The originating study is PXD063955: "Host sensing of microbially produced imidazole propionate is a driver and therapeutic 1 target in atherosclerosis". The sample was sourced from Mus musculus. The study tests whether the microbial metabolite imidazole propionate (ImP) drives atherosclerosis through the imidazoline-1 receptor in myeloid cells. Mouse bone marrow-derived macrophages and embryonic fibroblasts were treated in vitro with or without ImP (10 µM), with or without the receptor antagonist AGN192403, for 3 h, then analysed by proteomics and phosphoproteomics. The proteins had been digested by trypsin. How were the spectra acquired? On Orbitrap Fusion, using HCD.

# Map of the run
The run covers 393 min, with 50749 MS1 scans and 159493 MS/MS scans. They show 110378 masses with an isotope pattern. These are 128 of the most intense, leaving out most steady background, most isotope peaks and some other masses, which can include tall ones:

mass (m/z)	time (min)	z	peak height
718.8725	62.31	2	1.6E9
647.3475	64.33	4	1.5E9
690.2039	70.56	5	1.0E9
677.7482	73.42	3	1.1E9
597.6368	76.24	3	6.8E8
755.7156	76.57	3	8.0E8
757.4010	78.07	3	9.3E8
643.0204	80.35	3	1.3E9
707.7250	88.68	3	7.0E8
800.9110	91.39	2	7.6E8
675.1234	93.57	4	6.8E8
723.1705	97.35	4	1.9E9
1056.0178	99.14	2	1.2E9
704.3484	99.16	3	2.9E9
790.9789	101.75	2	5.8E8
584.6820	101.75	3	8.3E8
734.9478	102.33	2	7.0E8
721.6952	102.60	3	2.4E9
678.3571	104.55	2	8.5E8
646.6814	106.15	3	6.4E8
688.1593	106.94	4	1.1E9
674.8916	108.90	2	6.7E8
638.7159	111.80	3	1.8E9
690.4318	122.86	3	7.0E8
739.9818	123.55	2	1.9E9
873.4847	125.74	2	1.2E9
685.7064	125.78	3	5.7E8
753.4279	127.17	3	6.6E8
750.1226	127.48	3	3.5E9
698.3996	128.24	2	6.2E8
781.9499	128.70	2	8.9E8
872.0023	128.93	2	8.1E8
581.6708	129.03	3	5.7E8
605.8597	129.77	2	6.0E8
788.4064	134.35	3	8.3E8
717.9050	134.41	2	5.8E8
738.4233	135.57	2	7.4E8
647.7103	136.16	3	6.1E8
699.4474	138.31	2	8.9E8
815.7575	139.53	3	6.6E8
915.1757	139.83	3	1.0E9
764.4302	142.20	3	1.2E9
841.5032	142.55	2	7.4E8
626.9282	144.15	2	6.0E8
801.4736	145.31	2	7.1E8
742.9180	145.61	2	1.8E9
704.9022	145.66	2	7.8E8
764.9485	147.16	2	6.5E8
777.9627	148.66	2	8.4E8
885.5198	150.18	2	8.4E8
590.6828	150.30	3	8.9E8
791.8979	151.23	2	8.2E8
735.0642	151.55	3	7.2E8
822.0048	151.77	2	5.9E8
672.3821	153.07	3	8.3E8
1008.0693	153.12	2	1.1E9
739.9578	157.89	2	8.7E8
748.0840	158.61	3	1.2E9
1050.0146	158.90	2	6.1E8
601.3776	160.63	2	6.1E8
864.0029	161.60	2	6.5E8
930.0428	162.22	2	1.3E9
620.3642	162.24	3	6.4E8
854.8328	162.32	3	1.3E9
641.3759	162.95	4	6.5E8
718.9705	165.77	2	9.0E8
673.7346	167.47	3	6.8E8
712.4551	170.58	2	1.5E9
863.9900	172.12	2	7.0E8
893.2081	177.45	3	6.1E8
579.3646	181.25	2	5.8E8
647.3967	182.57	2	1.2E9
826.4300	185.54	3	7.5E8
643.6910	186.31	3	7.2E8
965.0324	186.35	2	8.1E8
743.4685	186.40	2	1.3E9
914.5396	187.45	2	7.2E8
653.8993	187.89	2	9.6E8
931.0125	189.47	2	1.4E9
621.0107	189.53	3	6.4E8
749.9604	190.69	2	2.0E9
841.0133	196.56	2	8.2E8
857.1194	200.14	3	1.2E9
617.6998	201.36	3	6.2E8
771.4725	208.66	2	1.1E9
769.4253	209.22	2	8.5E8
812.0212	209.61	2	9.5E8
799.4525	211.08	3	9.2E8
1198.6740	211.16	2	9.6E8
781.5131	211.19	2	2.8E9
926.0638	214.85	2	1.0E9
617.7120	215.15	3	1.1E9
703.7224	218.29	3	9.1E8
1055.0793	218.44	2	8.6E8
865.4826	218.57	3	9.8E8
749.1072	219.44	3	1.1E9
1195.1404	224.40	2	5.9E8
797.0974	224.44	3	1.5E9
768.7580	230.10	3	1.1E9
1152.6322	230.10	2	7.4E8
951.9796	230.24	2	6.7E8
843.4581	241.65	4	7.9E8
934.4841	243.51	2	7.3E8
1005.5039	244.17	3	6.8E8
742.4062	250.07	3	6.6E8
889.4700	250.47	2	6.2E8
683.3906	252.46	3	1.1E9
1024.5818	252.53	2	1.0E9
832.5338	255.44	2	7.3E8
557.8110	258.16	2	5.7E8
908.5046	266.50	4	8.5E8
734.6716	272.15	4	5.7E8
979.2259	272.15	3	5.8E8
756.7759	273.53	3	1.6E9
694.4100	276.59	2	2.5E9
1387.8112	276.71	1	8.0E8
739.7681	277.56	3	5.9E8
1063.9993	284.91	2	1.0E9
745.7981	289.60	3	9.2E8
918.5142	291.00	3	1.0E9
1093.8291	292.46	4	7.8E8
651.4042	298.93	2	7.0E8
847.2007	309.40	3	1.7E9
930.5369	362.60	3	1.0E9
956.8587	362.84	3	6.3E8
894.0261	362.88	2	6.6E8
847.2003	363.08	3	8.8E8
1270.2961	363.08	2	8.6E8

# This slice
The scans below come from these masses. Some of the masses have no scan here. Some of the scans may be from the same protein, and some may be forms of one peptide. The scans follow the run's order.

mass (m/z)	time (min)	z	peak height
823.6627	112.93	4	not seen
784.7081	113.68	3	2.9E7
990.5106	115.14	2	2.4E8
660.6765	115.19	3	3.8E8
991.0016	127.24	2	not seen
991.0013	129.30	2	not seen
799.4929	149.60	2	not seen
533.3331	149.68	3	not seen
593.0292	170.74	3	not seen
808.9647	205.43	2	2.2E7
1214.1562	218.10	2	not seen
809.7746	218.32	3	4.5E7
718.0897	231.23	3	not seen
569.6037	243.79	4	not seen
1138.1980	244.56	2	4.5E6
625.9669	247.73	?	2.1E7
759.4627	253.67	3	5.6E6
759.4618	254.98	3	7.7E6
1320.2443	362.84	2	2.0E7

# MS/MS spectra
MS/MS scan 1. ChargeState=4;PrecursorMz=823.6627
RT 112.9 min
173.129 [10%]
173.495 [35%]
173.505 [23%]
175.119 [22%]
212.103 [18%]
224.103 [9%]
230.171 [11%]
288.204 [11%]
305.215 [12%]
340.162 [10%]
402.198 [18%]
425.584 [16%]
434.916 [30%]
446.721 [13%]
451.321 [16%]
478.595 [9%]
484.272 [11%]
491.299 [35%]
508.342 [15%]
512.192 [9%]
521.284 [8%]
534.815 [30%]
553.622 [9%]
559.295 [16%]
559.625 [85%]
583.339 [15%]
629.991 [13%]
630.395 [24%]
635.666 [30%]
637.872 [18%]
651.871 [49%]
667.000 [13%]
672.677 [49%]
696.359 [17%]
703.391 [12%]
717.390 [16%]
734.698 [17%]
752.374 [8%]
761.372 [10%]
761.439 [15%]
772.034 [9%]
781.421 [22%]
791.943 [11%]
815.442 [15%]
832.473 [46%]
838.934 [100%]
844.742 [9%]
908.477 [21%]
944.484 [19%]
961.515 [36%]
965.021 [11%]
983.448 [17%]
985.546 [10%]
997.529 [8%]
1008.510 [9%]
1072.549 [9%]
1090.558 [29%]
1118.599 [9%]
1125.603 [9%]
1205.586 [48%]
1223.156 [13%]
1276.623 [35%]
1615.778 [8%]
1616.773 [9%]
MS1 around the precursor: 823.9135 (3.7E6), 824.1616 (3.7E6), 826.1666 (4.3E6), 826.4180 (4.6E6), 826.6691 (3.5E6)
ID: [TMTpro]-EK[TMTpro]DSPHMQDPNQADEEAMTQIIR
Reliability: near certain
Protein: Nuclear transcription factor Y subunit alpha (Nfya, P23708)
Fragment ions:
173.129 [10%] n/a
173.495 [35%] n/a
173.505 [23%] n/a
175.119 [22%] y1
212.103 [18%] int PN
224.103 [9%] n/a
230.171 [11%] n/a
288.204 [11%] y2
305.215 [12%] whole tag
340.162 [10%] int PNQ
402.198 [18%] n/a
425.584 [16%] n/a
434.916 [30%] b6 3+
446.721 [13%] n/a
451.321 [16%] n/a
478.595 [9%] b7 3+
484.272 [11%] n/a
491.299 [35%] b3 2+
508.342 [15%] n/a
512.192 [9%] int HMQD
521.284 [8%] b8 3+
534.815 [30%] b4 2+
553.622 [9%] n/a
559.295 [16%] n/a
559.625 [85%] b9 3+
583.339 [15%] b5 2+
629.991 [13%] b11 3+
630.395 [24%] y5
635.666 [30%] n/a
637.872 [18%] n/a
651.871 [49%] b6 2+
667.000 [13%] n/a
672.677 [49%] b12 3+
696.359 [17%] b13 3+
703.391 [12%] n/a
717.390 [16%] b7 2+
734.698 [17%] b14 3+
752.374 [8%] n/a
761.372 [10%] n/a
761.439 [15%] y6
772.034 [9%] n/a
781.421 [22%] b8 2+
791.943 [11%] n/a
815.442 [15%] y7-NH3
832.473 [46%] y7
838.934 [100%] b9 2+
844.742 [9%] n/a
908.477 [21%] n/a
944.484 [19%] b11 2+
961.515 [36%] y8
965.021 [11%] n/a
983.448 [17%] n/a
985.546 [10%] n/a
997.529 [8%] n/a
1008.510 [9%] b12 2+
1072.549 [9%] y9-H2O
1090.558 [29%] y9
1118.599 [9%] n/a
1125.603 [9%] n/a
1205.586 [48%] y10
1223.156 [13%] n/a
1276.623 [35%] y11
1615.778 [8%] y14
1616.773 [9%] y14 13C

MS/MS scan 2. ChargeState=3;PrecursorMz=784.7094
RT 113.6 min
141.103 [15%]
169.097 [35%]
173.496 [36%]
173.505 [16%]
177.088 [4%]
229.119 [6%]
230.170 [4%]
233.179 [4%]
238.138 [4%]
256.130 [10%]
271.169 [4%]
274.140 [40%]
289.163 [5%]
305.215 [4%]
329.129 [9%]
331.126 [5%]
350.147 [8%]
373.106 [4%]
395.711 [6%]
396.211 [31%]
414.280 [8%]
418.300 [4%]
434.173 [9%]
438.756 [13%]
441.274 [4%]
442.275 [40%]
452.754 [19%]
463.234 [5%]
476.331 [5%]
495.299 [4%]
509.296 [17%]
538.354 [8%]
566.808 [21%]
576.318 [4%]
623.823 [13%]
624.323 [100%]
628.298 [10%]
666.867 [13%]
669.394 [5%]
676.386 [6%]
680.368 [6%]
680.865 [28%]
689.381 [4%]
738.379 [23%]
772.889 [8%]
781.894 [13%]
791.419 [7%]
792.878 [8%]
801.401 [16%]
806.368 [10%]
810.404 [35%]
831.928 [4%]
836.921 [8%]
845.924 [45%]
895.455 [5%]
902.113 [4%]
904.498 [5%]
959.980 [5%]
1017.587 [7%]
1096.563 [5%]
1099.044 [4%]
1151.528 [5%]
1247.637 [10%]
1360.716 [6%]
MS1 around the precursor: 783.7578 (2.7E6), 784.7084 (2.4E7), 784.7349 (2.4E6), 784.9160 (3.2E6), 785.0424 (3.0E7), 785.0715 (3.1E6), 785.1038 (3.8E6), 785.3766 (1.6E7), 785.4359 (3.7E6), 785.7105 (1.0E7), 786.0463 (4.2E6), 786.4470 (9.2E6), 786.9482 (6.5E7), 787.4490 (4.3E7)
ID: [TMTpro]-HPHDIIDDIN[Deamidated]SGAVEC[Carbamidomethyl]PAS
Reliability: near certain
Protein: Large ribosomal subunit protein uL11 (Rpl12, P35979)
Fragment ions:
141.103 [15%] int PA-CO
169.097 [35%] int PA
173.496 [36%] n/a
173.505 [16%] n/a
177.088 [4%] y2
229.119 [6%] int DI
230.170 [4%] n/a
233.179 [4%] n/a
238.138 [4%] n/a
256.130 [10%] y3-H2O
271.169 [4%] n/a
274.140 [40%] y3
289.163 [5%] n/a
305.215 [4%] whole tag
329.129 [9%] int C[Carbamidomethyl]PA
331.126 [5%] int N[Deamidated]SGA
350.147 [8%] int PHD
373.106 [4%] n/a
395.711 [6%] n/a
396.211 [31%] b4 2+
414.280 [8%] a1
418.300 [4%] n/a
434.173 [9%] y4
438.756 [13%] n/a
441.274 [4%] n/a
442.275 [40%] b1
452.754 [19%] b5 2+
463.234 [5%] int PHDI
476.331 [5%] n/a
495.299 [4%] n/a
509.296 [17%] b6 2+
538.354 [8%] n/a
566.808 [21%] b7 2+
576.318 [4%] int PHDII
623.823 [13%] n/a
624.323 [100%] b8 2+
628.298 [10%] n/a
666.867 [13%] n/a
669.394 [5%] n/a
676.386 [6%] b3
680.368 [6%] n/a
680.865 [28%] b9 2+
689.381 [4%] n/a
738.379 [23%] b10 2+
772.889 [8%] b11-H2O 2+
781.894 [13%] b11 2+
791.419 [7%] b4
792.878 [8%] n/a
801.401 [16%] b12-H2O 2+
806.368 [10%] n/a
810.404 [35%] b12 2+
831.928 [4%] n/a
836.921 [8%] b13-H2O 2+
845.924 [45%] b13 2+
895.455 [5%] b14 2+
902.113 [4%] n/a
904.498 [5%] b5
959.980 [5%] b15 2+
1017.587 [7%] b6
1096.563 [5%] n/a
1099.044 [4%] n/a
1151.528 [5%] n/a
1247.637 [10%] b8
1360.716 [6%] b9

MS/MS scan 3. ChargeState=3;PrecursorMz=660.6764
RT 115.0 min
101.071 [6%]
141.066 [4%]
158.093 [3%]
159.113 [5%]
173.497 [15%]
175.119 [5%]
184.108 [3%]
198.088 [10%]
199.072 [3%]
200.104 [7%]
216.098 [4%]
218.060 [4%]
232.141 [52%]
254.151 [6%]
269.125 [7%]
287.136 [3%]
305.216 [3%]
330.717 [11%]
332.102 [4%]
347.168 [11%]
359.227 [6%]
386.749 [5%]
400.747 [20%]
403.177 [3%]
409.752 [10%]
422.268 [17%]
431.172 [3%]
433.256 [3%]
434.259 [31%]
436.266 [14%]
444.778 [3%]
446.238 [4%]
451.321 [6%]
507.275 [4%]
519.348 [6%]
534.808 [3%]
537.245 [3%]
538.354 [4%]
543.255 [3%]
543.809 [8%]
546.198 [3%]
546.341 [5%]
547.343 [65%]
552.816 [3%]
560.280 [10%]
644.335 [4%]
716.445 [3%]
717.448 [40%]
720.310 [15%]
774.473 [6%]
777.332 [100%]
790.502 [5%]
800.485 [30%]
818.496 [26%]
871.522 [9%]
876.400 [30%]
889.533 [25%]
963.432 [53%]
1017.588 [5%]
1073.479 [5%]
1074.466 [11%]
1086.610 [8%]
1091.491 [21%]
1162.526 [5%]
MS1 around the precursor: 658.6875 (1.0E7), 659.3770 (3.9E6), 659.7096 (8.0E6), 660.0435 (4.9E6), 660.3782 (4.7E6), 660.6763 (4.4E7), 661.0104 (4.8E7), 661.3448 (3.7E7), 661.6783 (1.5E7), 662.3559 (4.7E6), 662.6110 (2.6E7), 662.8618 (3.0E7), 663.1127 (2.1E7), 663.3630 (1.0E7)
ID: [TMTpro]-EILGTAQSVGC[Carbamidomethyl]NVDGR
Reliability: near certain
Protein: Large ribosomal subunit protein uL11 (Rpl12, P35979)
Fragment ions:
101.071 [6%] Imm-Q
141.066 [4%] n/a
158.093 [3%] y1-NH3
159.113 [5%] n/a
173.497 [15%] n/a
175.119 [5%] y1
184.108 [3%] n/a
198.088 [10%] int QS-H2O
199.072 [3%] n/a
200.104 [7%] int AQ
216.098 [4%] int QS
218.060 [4%] int GC[Carbamidomethyl]
232.141 [52%] y2
254.151 [6%] n/a
269.125 [7%] int AQS-H2O
287.136 [3%] int AQS
305.216 [3%] whole tag
330.717 [11%] n/a
332.102 [4%] int GC[Carbamidomethyl]N
347.168 [11%] y3
359.227 [6%] n/a
386.749 [5%] n/a
400.747 [20%] n/a
403.177 [3%] n/a
409.752 [10%] n/a
422.268 [17%] n/a
431.172 [3%] int VGC[Carbamidomethyl]N
433.256 [3%] n/a
434.259 [31%] b1
436.266 [14%] n/a
444.778 [3%] n/a
446.238 [4%] y4
451.321 [6%] n/a
507.275 [4%] n/a
519.348 [6%] a2
534.808 [3%] n/a
537.245 [3%] y10-H2O 2+
538.354 [4%] n/a
543.255 [3%] y5-NH3
543.809 [8%] n/a
546.198 [3%] n/a
546.341 [5%] n/a
547.343 [65%] b2
552.816 [3%] n/a
560.280 [10%] y5
644.335 [4%] n/a
716.445 [3%] n/a
717.448 [40%] b4
720.310 [15%] y6
774.473 [6%] n/a
777.332 [100%] y7
790.502 [5%] a5
800.485 [30%] b5-H2O
818.496 [26%] b5
871.522 [9%] b6-H2O
876.400 [30%] y8
889.533 [25%] b6
963.432 [53%] y9
1017.588 [5%] b7
1073.479 [5%] y10-H2O
1074.466 [11%] y10-NH3
1086.610 [8%] b8-H2O
1091.491 [21%] y10
1162.526 [5%] y11

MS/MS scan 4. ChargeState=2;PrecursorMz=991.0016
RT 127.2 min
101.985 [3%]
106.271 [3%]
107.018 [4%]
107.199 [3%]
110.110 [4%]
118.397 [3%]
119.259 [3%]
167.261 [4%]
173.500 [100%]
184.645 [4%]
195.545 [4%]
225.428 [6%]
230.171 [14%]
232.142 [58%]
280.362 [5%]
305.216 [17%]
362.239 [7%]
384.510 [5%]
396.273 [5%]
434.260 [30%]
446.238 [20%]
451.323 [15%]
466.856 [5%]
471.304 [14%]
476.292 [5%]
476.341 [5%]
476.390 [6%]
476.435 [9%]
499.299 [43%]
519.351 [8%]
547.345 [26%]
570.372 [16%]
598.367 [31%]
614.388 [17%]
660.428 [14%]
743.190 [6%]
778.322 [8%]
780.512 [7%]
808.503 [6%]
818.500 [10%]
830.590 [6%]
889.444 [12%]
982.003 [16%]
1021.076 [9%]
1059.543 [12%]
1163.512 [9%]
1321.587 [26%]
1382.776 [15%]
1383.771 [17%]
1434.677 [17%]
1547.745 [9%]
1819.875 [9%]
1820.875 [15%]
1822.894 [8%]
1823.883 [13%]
Relative to scan 3, the neutral mass is about 0.98 Da heavier. The peaks in common include that scan's b1, b2, b5, y2 and y4. Moved by the same mass: that scan's y7 to 778.322, y11 to 1163.512.
ID: [TMTpro]-EILGTAQSVGC[Carbamidomethyl]N[Deamidated]VDGR
Reliability: very likely
Protein: Large ribosomal subunit protein uL11 (Rpl12, P35979)
Fragment ions:
101.985 [3%] n/a
106.271 [3%] n/a
107.018 [4%] n/a
107.199 [3%] n/a
110.110 [4%] n/a
118.397 [3%] n/a
119.259 [3%] n/a
167.261 [4%] n/a
173.500 [100%] n/a
184.645 [4%] n/a
195.545 [4%] n/a
225.428 [6%] n/a
230.171 [14%] n/a
232.142 [58%] y2
280.362 [5%] n/a
305.216 [17%] whole tag
362.239 [7%] n/a
384.510 [5%] n/a
396.273 [5%] n/a
434.260 [30%] b1
446.238 [20%] y4
451.323 [15%] n/a
466.856 [5%] n/a
471.304 [14%] n/a
476.292 [5%] n/a
476.341 [5%] n/a
476.390 [6%] n/a
476.435 [9%] n/a
499.299 [43%] n/a
519.351 [8%] a2
547.345 [26%] b2
570.372 [16%] n/a
598.367 [31%] n/a
614.388 [17%] n/a
660.428 [14%] b3
743.190 [6%] n/a
778.322 [8%] y7
780.512 [7%] n/a
808.503 [6%] n/a
818.500 [10%] b5
830.590 [6%] n/a
889.444 [12%] n/a
982.003 [16%] precursor-H2O 2+
1021.076 [9%] n/a
1059.543 [12%] n/a
1163.512 [9%] y11
1321.587 [26%] y13
1382.776 [15%] n/a
1383.771 [17%] n/a
1434.677 [17%] y14
1547.745 [9%] y15
1819.875 [9%] n/a
1820.875 [15%] n/a
1822.894 [8%] n/a
1823.883 [13%] n/a

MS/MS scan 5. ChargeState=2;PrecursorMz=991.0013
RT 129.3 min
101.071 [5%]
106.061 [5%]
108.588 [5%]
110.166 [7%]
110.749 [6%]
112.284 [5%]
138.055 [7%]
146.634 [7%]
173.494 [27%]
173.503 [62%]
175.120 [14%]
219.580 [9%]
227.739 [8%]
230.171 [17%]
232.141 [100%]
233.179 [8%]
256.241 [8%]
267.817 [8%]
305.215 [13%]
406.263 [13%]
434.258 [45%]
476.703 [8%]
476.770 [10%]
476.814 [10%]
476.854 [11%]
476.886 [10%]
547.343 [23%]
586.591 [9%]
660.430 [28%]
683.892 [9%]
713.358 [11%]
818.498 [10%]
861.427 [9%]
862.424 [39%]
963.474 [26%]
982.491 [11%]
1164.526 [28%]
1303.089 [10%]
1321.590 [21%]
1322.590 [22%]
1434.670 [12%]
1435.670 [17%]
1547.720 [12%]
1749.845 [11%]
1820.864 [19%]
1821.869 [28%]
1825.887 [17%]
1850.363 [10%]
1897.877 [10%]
ID: [TMTpro]-EILGTAQ[Deamidated]SVGC[Carbamidomethyl]NVDGR
Reliability: toss-up
Runners-up: [TMTpro]-EILGTAQSVGC[Carbamidomethyl]N[Deamidated]VDGR (long shot)
These differ only in where the modification sits.
Protein: Large ribosomal subunit protein uL11 (Rpl12, P35979), if the peptide is right
Fragment ions (best match):
101.071 [5%] n/a
106.061 [5%] n/a
108.588 [5%] n/a
110.166 [7%] n/a
110.749 [6%] n/a
112.284 [5%] n/a
138.055 [7%] n/a
146.634 [7%] n/a
173.494 [27%] n/a
173.503 [62%] n/a
175.120 [14%] y1
219.580 [9%] n/a
227.739 [8%] n/a
230.171 [17%] n/a
232.141 [100%] y2
233.179 [8%] n/a
256.241 [8%] n/a
267.817 [8%] n/a
305.215 [13%] whole tag
406.263 [13%] a1
434.258 [45%] b1
476.703 [8%] n/a
476.770 [10%] n/a
476.814 [10%] n/a
476.854 [11%] n/a
476.886 [10%] n/a
547.343 [23%] b2
586.591 [9%] n/a
660.430 [28%] b3
683.892 [9%] n/a
713.358 [11%] n/a
818.498 [10%] b5
861.427 [9%] n/a
862.424 [39%] n/a
963.474 [26%] n/a
982.491 [11%] precursor-NH3 2+
1164.526 [28%] n/a
1303.089 [10%] n/a
1321.590 [21%] y13
1322.590 [22%] y13 13C
1434.670 [12%] y14
1435.670 [17%] y14 13C
1547.720 [12%] n/a
1749.845 [11%] n/a
1820.864 [19%] n/a
1821.869 [28%] n/a
1825.887 [17%] n/a
1850.363 [10%] n/a
1897.877 [10%] n/a

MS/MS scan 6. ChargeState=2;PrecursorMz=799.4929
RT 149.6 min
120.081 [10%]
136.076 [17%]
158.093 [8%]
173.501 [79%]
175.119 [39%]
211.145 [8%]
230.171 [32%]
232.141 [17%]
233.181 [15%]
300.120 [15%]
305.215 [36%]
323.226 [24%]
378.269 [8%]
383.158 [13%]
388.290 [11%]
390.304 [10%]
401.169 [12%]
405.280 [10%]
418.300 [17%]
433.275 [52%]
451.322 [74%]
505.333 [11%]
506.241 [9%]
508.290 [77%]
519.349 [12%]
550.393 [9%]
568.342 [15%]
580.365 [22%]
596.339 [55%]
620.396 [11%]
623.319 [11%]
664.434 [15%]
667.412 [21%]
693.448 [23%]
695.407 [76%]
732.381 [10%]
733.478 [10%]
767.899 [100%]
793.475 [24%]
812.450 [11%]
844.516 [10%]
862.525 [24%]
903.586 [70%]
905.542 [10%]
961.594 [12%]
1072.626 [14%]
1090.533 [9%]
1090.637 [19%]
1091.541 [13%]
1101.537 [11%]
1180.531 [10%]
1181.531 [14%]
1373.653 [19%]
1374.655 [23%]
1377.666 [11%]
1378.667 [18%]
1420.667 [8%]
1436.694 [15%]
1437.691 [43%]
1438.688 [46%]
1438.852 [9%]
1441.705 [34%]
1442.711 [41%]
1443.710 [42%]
ID: [TMTpro]-QYVPIIEK[TMTpro]
Reliability: near certain
Protein: Lanosterol 14-alpha demethylase (Cyp51a1, Q8K0C4)
Fragment ions:
120.081 [10%] n/a
136.076 [17%] Imm-Y
158.093 [8%] n/a
173.501 [79%] n/a
175.119 [39%] n/a
211.145 [8%] n/a
230.171 [32%] n/a
232.141 [17%] n/a
233.181 [15%] n/a
300.120 [15%] n/a
305.215 [36%] whole tag
323.226 [24%] n/a
378.269 [8%] n/a
383.158 [13%] n/a
388.290 [11%] n/a
390.304 [10%] n/a
401.169 [12%] n/a
405.280 [10%] a1
418.300 [17%] n/a
433.275 [52%] b1
451.322 [74%] y1
505.333 [11%] n/a
506.241 [9%] n/a
508.290 [77%] n/a
519.349 [12%] n/a
550.393 [9%] n/a
568.342 [15%] a2
580.365 [22%] y2
596.339 [55%] b2
620.396 [11%] n/a
623.319 [11%] n/a
664.434 [15%] n/a
667.412 [21%] a3
693.448 [23%] y3
695.407 [76%] b3
732.381 [10%] n/a
733.478 [10%] n/a
767.899 [100%] n/a
793.475 [24%] n/a
812.450 [11%] n/a
844.516 [10%] n/a
862.525 [24%] n/a
903.586 [70%] y5
905.542 [10%] b5
961.594 [12%] n/a
1072.626 [14%] n/a
1090.533 [9%] n/a
1090.637 [19%] n/a
1091.541 [13%] n/a
1101.537 [11%] n/a
1180.531 [10%] n/a
1181.531 [14%] n/a
1373.653 [19%] n/a
1374.655 [23%] n/a
1377.666 [11%] n/a
1378.667 [18%] n/a
1420.667 [8%] n/a
1436.694 [15%] n/a
1437.691 [43%] n/a
1438.688 [46%] n/a
1438.852 [9%] n/a
1441.705 [34%] n/a
1442.711 [41%] n/a
1443.710 [42%] n/a
Likely also present: [TMTpro]-TITLEVEPSDTIENVK[TMTpro] (3+), giving b2 519.349, y2 550.393, b3 620.396, y3 664.434, b4 733.478, y4 793.475, b5 862.525, b6 961.594, b7 1090.637

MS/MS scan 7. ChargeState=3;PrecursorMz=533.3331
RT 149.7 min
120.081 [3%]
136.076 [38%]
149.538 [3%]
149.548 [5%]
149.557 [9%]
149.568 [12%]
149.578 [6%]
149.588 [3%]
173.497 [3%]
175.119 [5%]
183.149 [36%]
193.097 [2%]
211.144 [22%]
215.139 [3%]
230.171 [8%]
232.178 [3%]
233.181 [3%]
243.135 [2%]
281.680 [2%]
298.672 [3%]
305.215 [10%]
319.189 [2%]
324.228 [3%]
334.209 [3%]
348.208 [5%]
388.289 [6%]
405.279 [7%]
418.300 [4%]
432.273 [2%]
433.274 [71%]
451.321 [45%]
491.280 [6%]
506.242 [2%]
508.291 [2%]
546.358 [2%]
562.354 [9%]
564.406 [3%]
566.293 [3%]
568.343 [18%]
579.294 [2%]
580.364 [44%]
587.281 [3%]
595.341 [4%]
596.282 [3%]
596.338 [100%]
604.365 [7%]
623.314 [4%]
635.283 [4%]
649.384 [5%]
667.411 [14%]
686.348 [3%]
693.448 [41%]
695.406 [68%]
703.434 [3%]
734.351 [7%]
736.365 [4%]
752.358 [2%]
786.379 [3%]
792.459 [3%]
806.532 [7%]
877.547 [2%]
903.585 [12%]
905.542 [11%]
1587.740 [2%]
Same neutral mass as scan 6, at another charge and at about the same time. Shared peaks include scan 6's b1, b2, b3, b5, y1, y2, y3 and y5.
ID: [TMTpro]-QYVPIIEK[TMTpro]
Reliability: near certain
Protein: Lanosterol 14-alpha demethylase (Cyp51a1, Q8K0C4)
Fragment ions:
120.081 [3%] n/a
136.076 [38%] Imm-Y
149.538 [3%] n/a
149.548 [5%] n/a
149.557 [9%] n/a
149.568 [12%] n/a
149.578 [6%] n/a
149.588 [3%] n/a
173.497 [3%] n/a
175.119 [5%] n/a
183.149 [36%] int PI-CO
193.097 [2%] n/a
211.144 [22%] int PI
215.139 [3%] int IE-CO
230.171 [8%] n/a
232.178 [3%] n/a
233.181 [3%] n/a
243.135 [2%] int IE
281.680 [2%] y2-H2O 2+
298.672 [3%] n/a
305.215 [10%] whole tag
319.189 [2%] n/a
324.228 [3%] int PII
334.209 [3%] n/a
348.208 [5%] n/a
388.289 [6%] n/a
405.279 [7%] a1
418.300 [4%] n/a
432.273 [2%] n/a
433.274 [71%] b1
451.321 [45%] y1
491.280 [6%] n/a
506.242 [2%] n/a
508.291 [2%] n/a
546.358 [2%] n/a
562.354 [9%] y2-H2O
564.406 [3%] n/a
566.293 [3%] n/a
568.343 [18%] a2
579.294 [2%] n/a
580.364 [44%] y2
587.281 [3%] n/a
595.341 [4%] n/a
596.282 [3%] n/a
596.338 [100%] b2
604.365 [7%] n/a
623.314 [4%] n/a
635.283 [4%] n/a
649.384 [5%] n/a
667.411 [14%] a3
686.348 [3%] n/a
693.448 [41%] y3
695.406 [68%] b3
703.434 [3%] n/a
734.351 [7%] n/a
736.365 [4%] n/a
752.358 [2%] n/a
786.379 [3%] n/a
792.459 [3%] b4
806.532 [7%] y4
877.547 [2%] a5
903.585 [12%] y5
905.542 [11%] b5
1587.740 [2%] n/a

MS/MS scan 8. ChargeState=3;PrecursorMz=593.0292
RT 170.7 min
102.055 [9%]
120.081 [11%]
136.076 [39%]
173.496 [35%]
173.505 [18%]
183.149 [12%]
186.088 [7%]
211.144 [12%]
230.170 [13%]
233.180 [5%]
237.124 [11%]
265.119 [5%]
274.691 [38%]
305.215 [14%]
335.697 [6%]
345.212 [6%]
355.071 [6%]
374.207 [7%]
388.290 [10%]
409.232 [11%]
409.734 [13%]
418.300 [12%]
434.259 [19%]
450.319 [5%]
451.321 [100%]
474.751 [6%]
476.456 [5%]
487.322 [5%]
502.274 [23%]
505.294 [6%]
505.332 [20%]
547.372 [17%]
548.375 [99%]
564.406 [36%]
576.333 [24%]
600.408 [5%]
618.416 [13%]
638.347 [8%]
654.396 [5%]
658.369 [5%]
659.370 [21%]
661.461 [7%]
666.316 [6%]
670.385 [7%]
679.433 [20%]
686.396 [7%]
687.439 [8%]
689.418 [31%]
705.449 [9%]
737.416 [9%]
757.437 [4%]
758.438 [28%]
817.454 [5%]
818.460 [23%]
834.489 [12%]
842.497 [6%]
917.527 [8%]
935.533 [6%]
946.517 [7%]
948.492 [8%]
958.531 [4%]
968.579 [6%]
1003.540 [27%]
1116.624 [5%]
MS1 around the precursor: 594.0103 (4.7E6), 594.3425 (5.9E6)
ID: [TMTpro]-AEALEQGILPK[TMTpro]
Reliability: near certain
Protein: Cyclin-dependent kinase 7 (Cdk7, Q03147)
Fragment ions:
102.055 [9%] Imm-E
120.081 [11%] n/a
136.076 [39%] n/a
173.496 [35%] n/a
173.505 [18%] n/a
183.149 [12%] n/a
186.088 [7%] n/a
211.144 [12%] n/a
230.170 [13%] n/a
233.180 [5%] n/a
237.124 [11%] n/a
265.119 [5%] n/a
274.691 [38%] y2 2+
305.215 [14%] whole tag
335.697 [6%] n/a
345.212 [6%] n/a
355.071 [6%] n/a
374.207 [7%] n/a
388.290 [10%] n/a
409.232 [11%] n/a
409.734 [13%] n/a
418.300 [12%] n/a
434.259 [19%] n/a
450.319 [5%] n/a
451.321 [100%] y1
474.751 [6%] n/a
476.456 [5%] n/a
487.322 [5%] n/a
502.274 [23%] n/a
505.294 [6%] b2
505.332 [20%] n/a
547.372 [17%] n/a
548.375 [99%] y2
564.406 [36%] n/a
576.333 [24%] b3
600.408 [5%] n/a
618.416 [13%] n/a
638.347 [8%] n/a
654.396 [5%] n/a
658.369 [5%] n/a
659.370 [21%] n/a
661.461 [7%] y3
666.316 [6%] n/a
670.385 [7%] n/a
679.433 [20%] n/a
686.396 [7%] n/a
687.439 [8%] n/a
689.418 [31%] b4
705.449 [9%] n/a
737.416 [9%] n/a
757.437 [4%] n/a
758.438 [28%] n/a
817.454 [5%] n/a
818.460 [23%] b5
834.489 [12%] n/a
842.497 [6%] n/a
917.527 [8%] n/a
935.533 [6%] n/a
946.517 [7%] b6
948.492 [8%] n/a
958.531 [4%] n/a
968.579 [6%] n/a
1003.540 [27%] b7
1116.624 [5%] b8

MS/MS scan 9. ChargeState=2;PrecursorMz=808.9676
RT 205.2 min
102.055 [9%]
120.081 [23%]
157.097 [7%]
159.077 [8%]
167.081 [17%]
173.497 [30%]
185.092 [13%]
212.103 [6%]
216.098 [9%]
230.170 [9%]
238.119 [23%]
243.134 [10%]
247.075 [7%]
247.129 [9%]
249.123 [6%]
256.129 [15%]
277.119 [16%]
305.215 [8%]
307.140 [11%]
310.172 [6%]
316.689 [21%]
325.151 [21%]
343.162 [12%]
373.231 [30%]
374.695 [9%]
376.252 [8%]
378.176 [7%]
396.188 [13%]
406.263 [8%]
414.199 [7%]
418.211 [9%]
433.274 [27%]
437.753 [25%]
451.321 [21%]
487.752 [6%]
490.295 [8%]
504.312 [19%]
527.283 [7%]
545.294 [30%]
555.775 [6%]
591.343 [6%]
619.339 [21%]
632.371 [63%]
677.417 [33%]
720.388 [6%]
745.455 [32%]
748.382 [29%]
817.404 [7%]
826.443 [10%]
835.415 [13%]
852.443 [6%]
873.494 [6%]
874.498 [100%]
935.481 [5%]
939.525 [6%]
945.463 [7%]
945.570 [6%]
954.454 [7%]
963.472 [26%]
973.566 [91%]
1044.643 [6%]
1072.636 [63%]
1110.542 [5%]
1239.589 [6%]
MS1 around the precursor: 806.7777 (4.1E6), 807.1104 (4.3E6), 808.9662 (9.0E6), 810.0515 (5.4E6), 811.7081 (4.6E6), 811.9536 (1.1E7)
ID: [TMTpro]-QAQIEVVPSASAL
Reliability: very likely
Protein: Large ribosomal subunit protein uL11 (Rpl12, P35979)
Fragment ions:
102.055 [9%] Imm-E
120.081 [23%] n/a
157.097 [7%] n/a
159.077 [8%] n/a
167.081 [17%] n/a
173.497 [30%] n/a
185.092 [13%] n/a
212.103 [6%] n/a
216.098 [9%] n/a
230.170 [9%] n/a
238.119 [23%] int PSA-H2O
243.134 [10%] n/a
247.075 [7%] n/a
247.129 [9%] n/a
249.123 [6%] n/a
256.129 [15%] int PSA
277.119 [16%] n/a
305.215 [8%] whole tag
307.140 [11%] n/a
310.172 [6%] n/a
316.689 [21%] n/a
325.151 [21%] n/a
343.162 [12%] int PSAS
373.231 [30%] n/a
374.695 [9%] n/a
376.252 [8%] n/a
378.176 [7%] n/a
396.188 [13%] n/a
406.263 [8%] n/a
414.199 [7%] int PSASA
418.211 [9%] n/a
433.274 [27%] b1
437.753 [25%] n/a
451.321 [21%] n/a
487.752 [6%] n/a
490.295 [8%] n/a
504.312 [19%] b2
527.283 [7%] y6-H2O
545.294 [30%] y6
555.775 [6%] n/a
591.343 [6%] n/a
619.339 [21%] n/a
632.371 [63%] b3
677.417 [33%] n/a
720.388 [6%] n/a
745.455 [32%] b4
748.382 [29%] n/a
817.404 [7%] n/a
826.443 [10%] n/a
835.415 [13%] n/a
852.443 [6%] n/a
873.494 [6%] n/a
874.498 [100%] b5
935.481 [5%] n/a
939.525 [6%] n/a
945.463 [7%] n/a
945.570 [6%] a6
954.454 [7%] n/a
963.472 [26%] n/a
973.566 [91%] b6
1044.643 [6%] a7
1072.636 [63%] b7
1110.542 [5%] n/a
1239.589 [6%] n/a

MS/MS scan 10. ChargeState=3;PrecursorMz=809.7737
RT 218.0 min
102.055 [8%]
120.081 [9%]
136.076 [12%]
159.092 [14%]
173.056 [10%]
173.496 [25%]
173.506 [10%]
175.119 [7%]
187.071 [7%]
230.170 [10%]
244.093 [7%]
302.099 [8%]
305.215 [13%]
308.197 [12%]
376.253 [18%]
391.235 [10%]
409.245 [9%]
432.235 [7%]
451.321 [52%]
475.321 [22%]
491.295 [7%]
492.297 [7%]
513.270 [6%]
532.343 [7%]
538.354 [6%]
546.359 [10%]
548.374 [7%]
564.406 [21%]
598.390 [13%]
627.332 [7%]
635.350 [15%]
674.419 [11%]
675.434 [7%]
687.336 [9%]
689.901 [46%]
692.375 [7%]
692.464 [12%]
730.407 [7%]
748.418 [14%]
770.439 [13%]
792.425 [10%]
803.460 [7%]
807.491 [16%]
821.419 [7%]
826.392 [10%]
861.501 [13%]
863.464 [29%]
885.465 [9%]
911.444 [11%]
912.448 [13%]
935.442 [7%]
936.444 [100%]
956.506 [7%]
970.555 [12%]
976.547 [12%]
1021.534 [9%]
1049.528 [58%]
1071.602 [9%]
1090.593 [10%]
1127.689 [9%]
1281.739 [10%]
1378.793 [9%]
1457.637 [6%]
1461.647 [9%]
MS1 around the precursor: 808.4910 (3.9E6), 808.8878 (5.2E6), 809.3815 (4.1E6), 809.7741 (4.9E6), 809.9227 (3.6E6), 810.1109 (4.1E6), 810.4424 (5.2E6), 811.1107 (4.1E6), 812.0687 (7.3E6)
ID: [TMTpro]-AVC[Carbamidomethyl]GEDLPPLTYDQLK[TMTpro]
Reliability: near certain
Protein: Lanosterol 14-alpha demethylase (Cyp51a1, Q8K0C4)
Fragment ions:
102.055 [8%] Imm-E
120.081 [9%] n/a
136.076 [12%] Imm-Y
159.092 [14%] n/a
173.056 [10%] n/a
173.496 [25%] n/a
173.506 [10%] n/a
175.119 [7%] n/a
187.071 [7%] int GE
230.170 [10%] n/a
244.093 [7%] int DQ
302.099 [8%] int GED
305.215 [13%] whole tag
308.197 [12%] int LPP
376.253 [18%] b1
391.235 [10%] n/a
409.245 [9%] int PPLT
432.235 [7%] n/a
451.321 [52%] y1
475.321 [22%] b2
491.295 [7%] n/a
492.297 [7%] n/a
513.270 [6%] n/a
532.343 [7%] n/a
538.354 [6%] n/a
546.359 [10%] n/a
548.374 [7%] n/a
564.406 [21%] y2
598.390 [13%] n/a
627.332 [7%] n/a
635.350 [15%] b3
674.419 [11%] n/a
675.434 [7%] y3-NH3
687.336 [9%] int PPLTYD
689.901 [46%] y9 2+
692.375 [7%] b4
692.464 [12%] y3
730.407 [7%] n/a
748.418 [14%] n/a
770.439 [13%] n/a
792.425 [10%] n/a
803.460 [7%] n/a
807.491 [16%] y4
821.419 [7%] b5
826.392 [10%] n/a
861.501 [13%] n/a
863.464 [29%] n/a
885.465 [9%] n/a
911.444 [11%] n/a
912.448 [13%] n/a
935.442 [7%] n/a
936.444 [100%] b6
956.506 [7%] n/a
970.555 [12%] y5
976.547 [12%] n/a
1021.534 [9%] a7
1049.528 [58%] b7
1071.602 [9%] y6
1090.593 [10%] n/a
1127.689 [9%] n/a
1281.739 [10%] y8
1378.793 [9%] y9
1457.637 [6%] n/a
1461.647 [9%] n/a

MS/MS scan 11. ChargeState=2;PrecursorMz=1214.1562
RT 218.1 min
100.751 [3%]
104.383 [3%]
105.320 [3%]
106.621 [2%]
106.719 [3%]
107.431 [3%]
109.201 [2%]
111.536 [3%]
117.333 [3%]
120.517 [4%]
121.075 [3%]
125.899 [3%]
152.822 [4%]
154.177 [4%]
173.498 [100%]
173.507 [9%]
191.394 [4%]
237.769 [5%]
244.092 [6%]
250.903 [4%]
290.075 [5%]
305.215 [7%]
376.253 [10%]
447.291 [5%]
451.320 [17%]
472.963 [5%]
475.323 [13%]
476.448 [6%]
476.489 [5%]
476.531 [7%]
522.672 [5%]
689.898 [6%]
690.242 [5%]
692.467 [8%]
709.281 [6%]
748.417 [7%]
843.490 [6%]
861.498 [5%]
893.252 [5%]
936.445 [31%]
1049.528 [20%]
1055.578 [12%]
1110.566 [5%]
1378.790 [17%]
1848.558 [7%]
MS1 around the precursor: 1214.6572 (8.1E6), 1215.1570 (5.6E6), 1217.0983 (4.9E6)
The same neutral mass as scan 10, at another charge and at about the same time. Recurring here: that scan's b1, b2, b6, b7, y1, y3, y9 and y9 2+.
ID: [TMTpro]-AVC[Carbamidomethyl]GEDLPPLTYDQLK[TMTpro]
Reliability: very likely
Protein: Lanosterol 14-alpha demethylase (Cyp51a1, Q8K0C4)
Fragment ions:
100.751 [3%] n/a
104.383 [3%] n/a
105.320 [3%] n/a
106.621 [2%] n/a
106.719 [3%] n/a
107.431 [3%] n/a
109.201 [2%] n/a
111.536 [3%] n/a
117.333 [3%] n/a
120.517 [4%] n/a
121.075 [3%] n/a
125.899 [3%] n/a
152.822 [4%] n/a
154.177 [4%] n/a
173.498 [100%] n/a
173.507 [9%] n/a
191.394 [4%] n/a
237.769 [5%] n/a
244.092 [6%] n/a
250.903 [4%] n/a
290.075 [5%] n/a
305.215 [7%] whole tag
376.253 [10%] b1
447.291 [5%] n/a
451.320 [17%] y1
472.963 [5%] n/a
475.323 [13%] b2
476.448 [6%] n/a
476.489 [5%] n/a
476.531 [7%] n/a
522.672 [5%] n/a
689.898 [6%] y9 2+
690.242 [5%] n/a
692.467 [8%] y3
709.281 [6%] n/a
748.417 [7%] n/a
843.490 [6%] n/a
861.498 [5%] n/a
893.252 [5%] n/a
936.445 [31%] b6
1049.528 [20%] b7
1055.578 [12%] n/a
1110.566 [5%] n/a
1378.790 [17%] y9
1848.558 [7%] n/a

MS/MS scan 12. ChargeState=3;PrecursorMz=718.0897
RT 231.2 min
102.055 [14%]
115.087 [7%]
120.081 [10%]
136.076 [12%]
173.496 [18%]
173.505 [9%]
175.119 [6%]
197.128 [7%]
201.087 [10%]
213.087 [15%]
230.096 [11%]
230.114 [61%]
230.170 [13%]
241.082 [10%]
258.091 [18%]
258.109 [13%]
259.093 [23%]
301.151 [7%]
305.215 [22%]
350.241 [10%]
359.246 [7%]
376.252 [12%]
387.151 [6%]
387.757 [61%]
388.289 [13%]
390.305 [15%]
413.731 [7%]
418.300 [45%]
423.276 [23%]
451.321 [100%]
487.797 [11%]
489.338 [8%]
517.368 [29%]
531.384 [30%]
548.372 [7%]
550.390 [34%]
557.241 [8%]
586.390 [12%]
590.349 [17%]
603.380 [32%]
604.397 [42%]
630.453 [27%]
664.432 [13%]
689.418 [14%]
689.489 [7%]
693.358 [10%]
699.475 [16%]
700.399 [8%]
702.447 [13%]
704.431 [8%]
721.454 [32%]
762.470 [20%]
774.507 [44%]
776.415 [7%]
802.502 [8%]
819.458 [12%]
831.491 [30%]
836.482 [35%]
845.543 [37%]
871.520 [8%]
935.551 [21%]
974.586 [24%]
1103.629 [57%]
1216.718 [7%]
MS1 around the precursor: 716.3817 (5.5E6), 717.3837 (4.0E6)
ID: not identified

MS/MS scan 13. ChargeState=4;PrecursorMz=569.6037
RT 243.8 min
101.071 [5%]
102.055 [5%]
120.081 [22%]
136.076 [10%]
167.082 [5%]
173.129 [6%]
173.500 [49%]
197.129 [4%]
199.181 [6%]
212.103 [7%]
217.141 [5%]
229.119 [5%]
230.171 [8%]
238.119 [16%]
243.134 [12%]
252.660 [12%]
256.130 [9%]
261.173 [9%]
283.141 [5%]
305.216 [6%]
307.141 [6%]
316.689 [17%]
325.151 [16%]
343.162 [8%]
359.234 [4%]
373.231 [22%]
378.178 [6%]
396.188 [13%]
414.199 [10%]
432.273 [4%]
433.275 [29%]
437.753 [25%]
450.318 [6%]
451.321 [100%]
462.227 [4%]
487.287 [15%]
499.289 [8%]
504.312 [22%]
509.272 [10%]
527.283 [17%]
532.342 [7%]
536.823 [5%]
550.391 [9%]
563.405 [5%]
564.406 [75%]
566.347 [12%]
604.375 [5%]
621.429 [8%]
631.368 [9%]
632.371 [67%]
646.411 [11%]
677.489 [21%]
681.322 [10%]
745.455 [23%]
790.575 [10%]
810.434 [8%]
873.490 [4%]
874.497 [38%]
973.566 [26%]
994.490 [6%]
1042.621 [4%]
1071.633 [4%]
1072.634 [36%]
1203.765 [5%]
Against scan 9, the neutral mass is about 658.47 Da heavier. Recurring here: scan 9's b1, b2, b3, b4, b5, b6 and b7. Shifted by that mass: that scan's y6 to 1203.765 (y9 here).
ID: [TMTpro]-QAQIEVVPSASALIIK[TMTpro]
Reliability: near certain
Protein: Large ribosomal subunit protein uL11 (Rpl12, P35979)
Fragment ions:
101.071 [5%] Imm-Q
102.055 [5%] Imm-E
120.081 [22%] n/a
136.076 [10%] n/a
167.082 [5%] n/a
173.129 [6%] n/a
173.500 [49%] n/a
197.129 [4%] int VP
199.181 [6%] n/a
212.103 [7%] n/a
217.141 [5%] n/a
229.119 [5%] int EV
230.171 [8%] n/a
238.119 [16%] int PSA-H2O
243.134 [12%] int IE
252.660 [12%] n/a
256.130 [9%] int PSA
261.173 [9%] n/a
283.141 [5%] n/a
305.216 [6%] whole tag
307.141 [6%] n/a
316.689 [17%] n/a
325.151 [16%] n/a
343.162 [8%] int PSAS
359.234 [4%] n/a
373.231 [22%] n/a
378.178 [6%] n/a
396.188 [13%] n/a
414.199 [10%] int PSASA
432.273 [4%] n/a
433.275 [29%] b1
437.753 [25%] n/a
450.318 [6%] n/a
451.321 [100%] y1
462.227 [4%] n/a
487.287 [15%] b2-NH3
499.289 [8%] n/a
504.312 [22%] b2
509.272 [10%] n/a
527.283 [17%] int PSASAL
532.342 [7%] n/a
536.823 [5%] n/a
550.391 [9%] n/a
563.405 [5%] n/a
564.406 [75%] y2
566.347 [12%] n/a
604.375 [5%] a3
621.429 [8%] n/a
631.368 [9%] n/a
632.371 [67%] b3
646.411 [11%] n/a
677.489 [21%] y3
681.322 [10%] n/a
745.455 [23%] b4
790.575 [10%] y4
810.434 [8%] n/a
873.490 [4%] n/a
874.497 [38%] b5
973.566 [26%] b6
994.490 [6%] n/a
1042.621 [4%] n/a
1071.633 [4%] n/a
1072.634 [36%] b7
1203.765 [5%] y9

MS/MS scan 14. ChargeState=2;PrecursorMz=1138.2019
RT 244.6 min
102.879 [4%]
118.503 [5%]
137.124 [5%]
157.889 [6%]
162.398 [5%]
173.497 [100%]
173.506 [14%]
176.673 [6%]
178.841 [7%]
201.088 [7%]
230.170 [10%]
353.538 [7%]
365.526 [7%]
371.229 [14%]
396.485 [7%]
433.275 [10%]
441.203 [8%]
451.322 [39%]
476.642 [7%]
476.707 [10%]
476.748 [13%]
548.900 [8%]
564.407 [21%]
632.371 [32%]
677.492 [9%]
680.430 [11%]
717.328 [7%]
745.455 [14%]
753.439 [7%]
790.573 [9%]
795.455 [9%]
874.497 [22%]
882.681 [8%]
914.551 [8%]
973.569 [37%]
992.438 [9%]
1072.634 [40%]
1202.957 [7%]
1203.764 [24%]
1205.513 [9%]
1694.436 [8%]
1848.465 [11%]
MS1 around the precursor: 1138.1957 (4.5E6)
The same neutral mass as scan 13, in a different charge state. Shared peaks include that scan's b5, b6, b7, y1, y2, y3, y4 and y9.
ID: [TMTpro]-QAQIEVVPSASALIIK[TMTpro]
Reliability: near certain
Protein: Large ribosomal subunit protein uL11 (Rpl12, P35979)
Fragment ions:
102.879 [4%] n/a
118.503 [5%] n/a
137.124 [5%] n/a
157.889 [6%] n/a
162.398 [5%] n/a
173.497 [100%] n/a
173.506 [14%] n/a
176.673 [6%] n/a
178.841 [7%] n/a
201.088 [7%] n/a
230.170 [10%] n/a
353.538 [7%] n/a
365.526 [7%] n/a
371.229 [14%] n/a
396.485 [7%] n/a
433.275 [10%] b1
441.203 [8%] n/a
451.322 [39%] y1
476.642 [7%] n/a
476.707 [10%] n/a
476.748 [13%] n/a
548.900 [8%] n/a
564.407 [21%] y2
632.371 [32%] b3
677.492 [9%] y3
680.430 [11%] n/a
717.328 [7%] n/a
745.455 [14%] b4
753.439 [7%] n/a
790.573 [9%] y4
795.455 [9%] n/a
874.497 [22%] b5
882.681 [8%] n/a
914.551 [8%] n/a
973.569 [37%] b6
992.438 [9%] n/a
1072.634 [40%] b7
1202.957 [7%] n/a
1203.764 [24%] y9
1205.513 [9%] n/a
1694.436 [8%] n/a
1848.465 [11%] n/a

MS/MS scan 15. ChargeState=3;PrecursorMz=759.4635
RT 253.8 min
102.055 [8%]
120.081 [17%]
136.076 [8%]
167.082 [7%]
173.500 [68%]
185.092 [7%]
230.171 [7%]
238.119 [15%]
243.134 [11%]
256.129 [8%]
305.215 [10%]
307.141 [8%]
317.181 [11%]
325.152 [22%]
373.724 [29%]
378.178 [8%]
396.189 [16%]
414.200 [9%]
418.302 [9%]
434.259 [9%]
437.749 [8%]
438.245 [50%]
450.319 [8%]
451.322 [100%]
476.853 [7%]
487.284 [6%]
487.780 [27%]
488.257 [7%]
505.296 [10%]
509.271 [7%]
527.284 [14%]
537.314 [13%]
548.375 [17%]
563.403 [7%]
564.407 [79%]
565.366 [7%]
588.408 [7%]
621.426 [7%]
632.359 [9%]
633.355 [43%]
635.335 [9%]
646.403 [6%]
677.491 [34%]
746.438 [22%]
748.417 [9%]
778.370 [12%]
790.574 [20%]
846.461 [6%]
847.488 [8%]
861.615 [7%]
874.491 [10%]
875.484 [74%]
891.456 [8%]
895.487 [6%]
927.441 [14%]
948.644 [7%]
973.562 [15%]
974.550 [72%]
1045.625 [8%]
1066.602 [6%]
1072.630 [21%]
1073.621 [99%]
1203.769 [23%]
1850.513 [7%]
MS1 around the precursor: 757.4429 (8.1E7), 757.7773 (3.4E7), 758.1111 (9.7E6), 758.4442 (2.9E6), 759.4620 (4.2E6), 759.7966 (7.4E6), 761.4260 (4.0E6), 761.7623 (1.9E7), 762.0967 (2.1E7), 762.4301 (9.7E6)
Against scan 14, the neutral mass is about 0.98 Da heavier. Shared peaks include scan 14's y1, y2, y3, y4 and y9. Moved by the same mass: scan 14's b1 to 434.259, b3 to 633.355, b4 to 746.438, b5 to 875.484, b6 to 974.550.
ID: [TMTpro]-Q[Deamidated]AQIEVVPSASALIIK[TMTpro]
Reliability: near certain
Protein: Large ribosomal subunit protein uL11 (Rpl12, P35979)
Fragment ions:
102.055 [8%] Imm-E
120.081 [17%] n/a
136.076 [8%] n/a
167.082 [7%] int PS-H2O
173.500 [68%] n/a
185.092 [7%] int PS
230.171 [7%] n/a
238.119 [15%] int PSA-H2O
243.134 [11%] int IE
256.129 [8%] int PSA
305.215 [10%] whole tag
307.141 [8%] n/a
317.181 [11%] n/a
325.152 [22%] n/a
373.724 [29%] n/a
378.178 [8%] n/a
396.189 [16%] n/a
414.200 [9%] int PSASA
418.302 [9%] n/a
434.259 [9%] b1
437.749 [8%] n/a
438.245 [50%] n/a
450.319 [8%] n/a
451.322 [100%] y1
476.853 [7%] n/a
487.284 [6%] b2-H2O
487.780 [27%] n/a
488.257 [7%] n/a
505.296 [10%] b2
509.271 [7%] n/a
527.284 [14%] int PSASAL
537.314 [13%] n/a
548.375 [17%] n/a
563.403 [7%] n/a
564.407 [79%] y2
565.366 [7%] n/a
588.408 [7%] n/a
621.426 [7%] n/a
632.359 [9%] n/a
633.355 [43%] b3
635.335 [9%] n/a
646.403 [6%] n/a
677.491 [34%] y3
746.438 [22%] b4
748.417 [9%] n/a
778.370 [12%] n/a
790.574 [20%] y4
846.461 [6%] n/a
847.488 [8%] a5
861.615 [7%] y5
874.491 [10%] n/a
875.484 [74%] b5
891.456 [8%] n/a
895.487 [6%] n/a
927.441 [14%] n/a
948.644 [7%] y6
973.562 [15%] n/a
974.550 [72%] b6
1045.625 [8%] a7
1066.602 [6%] n/a
1072.630 [21%] n/a
1073.621 [99%] b7
1203.769 [23%] y9
1850.513 [7%] n/a

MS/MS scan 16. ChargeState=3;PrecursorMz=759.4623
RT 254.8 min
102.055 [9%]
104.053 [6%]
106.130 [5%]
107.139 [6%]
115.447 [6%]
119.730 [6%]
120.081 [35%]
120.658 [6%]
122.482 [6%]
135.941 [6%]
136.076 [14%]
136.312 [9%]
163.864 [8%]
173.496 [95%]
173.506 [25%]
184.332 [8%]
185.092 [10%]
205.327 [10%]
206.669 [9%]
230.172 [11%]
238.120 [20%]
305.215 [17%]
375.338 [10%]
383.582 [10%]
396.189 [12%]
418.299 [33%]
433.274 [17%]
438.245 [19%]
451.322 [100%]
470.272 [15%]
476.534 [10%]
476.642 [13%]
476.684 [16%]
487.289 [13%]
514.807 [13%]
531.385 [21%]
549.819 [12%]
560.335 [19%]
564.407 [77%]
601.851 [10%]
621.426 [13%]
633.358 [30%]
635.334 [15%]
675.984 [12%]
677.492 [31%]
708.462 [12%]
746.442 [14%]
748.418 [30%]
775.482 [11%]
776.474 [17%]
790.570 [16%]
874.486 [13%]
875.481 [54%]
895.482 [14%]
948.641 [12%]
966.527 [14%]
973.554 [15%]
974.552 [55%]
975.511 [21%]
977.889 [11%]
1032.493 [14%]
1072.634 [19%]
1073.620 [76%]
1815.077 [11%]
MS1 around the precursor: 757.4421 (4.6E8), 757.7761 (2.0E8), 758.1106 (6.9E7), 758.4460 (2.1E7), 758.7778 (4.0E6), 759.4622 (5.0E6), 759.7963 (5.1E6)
Same precursor as scan 15. A modification may sit on another residue here, which would move the fragments between the two sites. The peaks in common include that scan's b5, b6, b7, y1, y2, y3, y4 and y6.
ID: [TMTpro]-QAQ[Deamidated]IEVVPSASALIIK[TMTpro]
Reliability: very likely
Protein: Large ribosomal subunit protein uL11 (Rpl12, P35979)
Fragment ions:
102.055 [9%] Imm-E
104.053 [6%] n/a
106.130 [5%] n/a
107.139 [6%] n/a
115.447 [6%] n/a
119.730 [6%] n/a
120.081 [35%] n/a
120.658 [6%] n/a
122.482 [6%] n/a
135.941 [6%] n/a
136.076 [14%] n/a
136.312 [9%] n/a
163.864 [8%] n/a
173.496 [95%] n/a
173.506 [25%] n/a
184.332 [8%] n/a
185.092 [10%] n/a
205.327 [10%] n/a
206.669 [9%] n/a
230.172 [11%] n/a
238.120 [20%] n/a
305.215 [17%] whole tag
375.338 [10%] n/a
383.582 [10%] n/a
396.189 [12%] n/a
418.299 [33%] n/a
433.274 [17%] b1
438.245 [19%] n/a
451.322 [100%] y1
470.272 [15%] n/a
476.534 [10%] n/a
476.642 [13%] n/a
476.684 [16%] n/a
487.289 [13%] b2-NH3
514.807 [13%] n/a
531.385 [21%] n/a
549.819 [12%] n/a
560.335 [19%] n/a
564.407 [77%] y2
601.851 [10%] n/a
621.426 [13%] n/a
633.358 [30%] b3
635.334 [15%] n/a
675.984 [12%] n/a
677.492 [31%] y3
708.462 [12%] n/a
746.442 [14%] b4
748.418 [30%] n/a
775.482 [11%] n/a
776.474 [17%] n/a
790.570 [16%] y4
874.486 [13%] n/a
875.481 [54%] b5
895.482 [14%] n/a
948.641 [12%] y6
966.527 [14%] n/a
973.554 [15%] n/a
974.552 [55%] b6
975.511 [21%] n/a
977.889 [11%] n/a
1032.493 [14%] n/a
1072.634 [19%] n/a
1073.620 [76%] b7
1815.077 [11%] n/a

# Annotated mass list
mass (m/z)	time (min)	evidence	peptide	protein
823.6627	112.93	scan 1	[TMTpro]-EK[TMTpro]DSPHMQDPNQADEEAMTQIIR	Nfya
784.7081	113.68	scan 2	[TMTpro]-HPHDIIDDIN[Deamidated]SGAVEC[Carbamidomethyl]PAS	Rpl12
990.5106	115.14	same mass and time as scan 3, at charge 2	[TMTpro]-EILGTAQSVGC[Carbamidomethyl]NVDGR	Rpl12
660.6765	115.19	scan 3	[TMTpro]-EILGTAQSVGC[Carbamidomethyl]NVDGR	Rpl12
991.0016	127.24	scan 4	[TMTpro]-EILGTAQSVGC[Carbamidomethyl]N[Deamidated]VDGR	Rpl12
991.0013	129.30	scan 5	[TMTpro]-EILGTAQ[Deamidated]SVGC[Carbamidomethyl]NVDGR (only a guess)	Rpl12, if the peptide is right
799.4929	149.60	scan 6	[TMTpro]-QYVPIIEK[TMTpro]	Cyp51a1
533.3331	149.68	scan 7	[TMTpro]-QYVPIIEK[TMTpro]	Cyp51a1
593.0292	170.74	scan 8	[TMTpro]-AEALEQGILPK[TMTpro]	Cdk7
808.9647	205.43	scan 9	[TMTpro]-QAQIEVVPSASAL	Rpl12
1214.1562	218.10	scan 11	[TMTpro]-AVC[Carbamidomethyl]GEDLPPLTYDQLK[TMTpro]	Cyp51a1
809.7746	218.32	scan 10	[TMTpro]-AVC[Carbamidomethyl]GEDLPPLTYDQLK[TMTpro]	Cyp51a1
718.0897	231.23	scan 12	unlabelled	-
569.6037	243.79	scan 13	[TMTpro]-QAQIEVVPSASALIIK[TMTpro]	Rpl12
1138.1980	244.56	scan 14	[TMTpro]-QAQIEVVPSASALIIK[TMTpro]	Rpl12
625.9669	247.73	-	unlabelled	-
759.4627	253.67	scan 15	[TMTpro]-Q[Deamidated]AQIEVVPSASALIIK[TMTpro]	Rpl12
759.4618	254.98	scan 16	[TMTpro]-QAQ[Deamidated]IEVVPSASALIIK[TMTpro]	Rpl12
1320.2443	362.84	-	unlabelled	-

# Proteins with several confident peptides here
- Scans 2, 3, 4, 9, 13, 14, 15 and 16: 4 peptides of Large ribosomal subunit protein uL11 (Rpl12, P35979). These scans cover residues 68-83 and 131-165 of its 165 residues. Scan 5 may belong here too.
- Scans 6, 7, 10 and 11: 2 peptides of Lanosterol 14-alpha demethylase (Cyp51a1, Q8K0C4). These scans cover residues 170-177 and 343-358 of its 503 residues.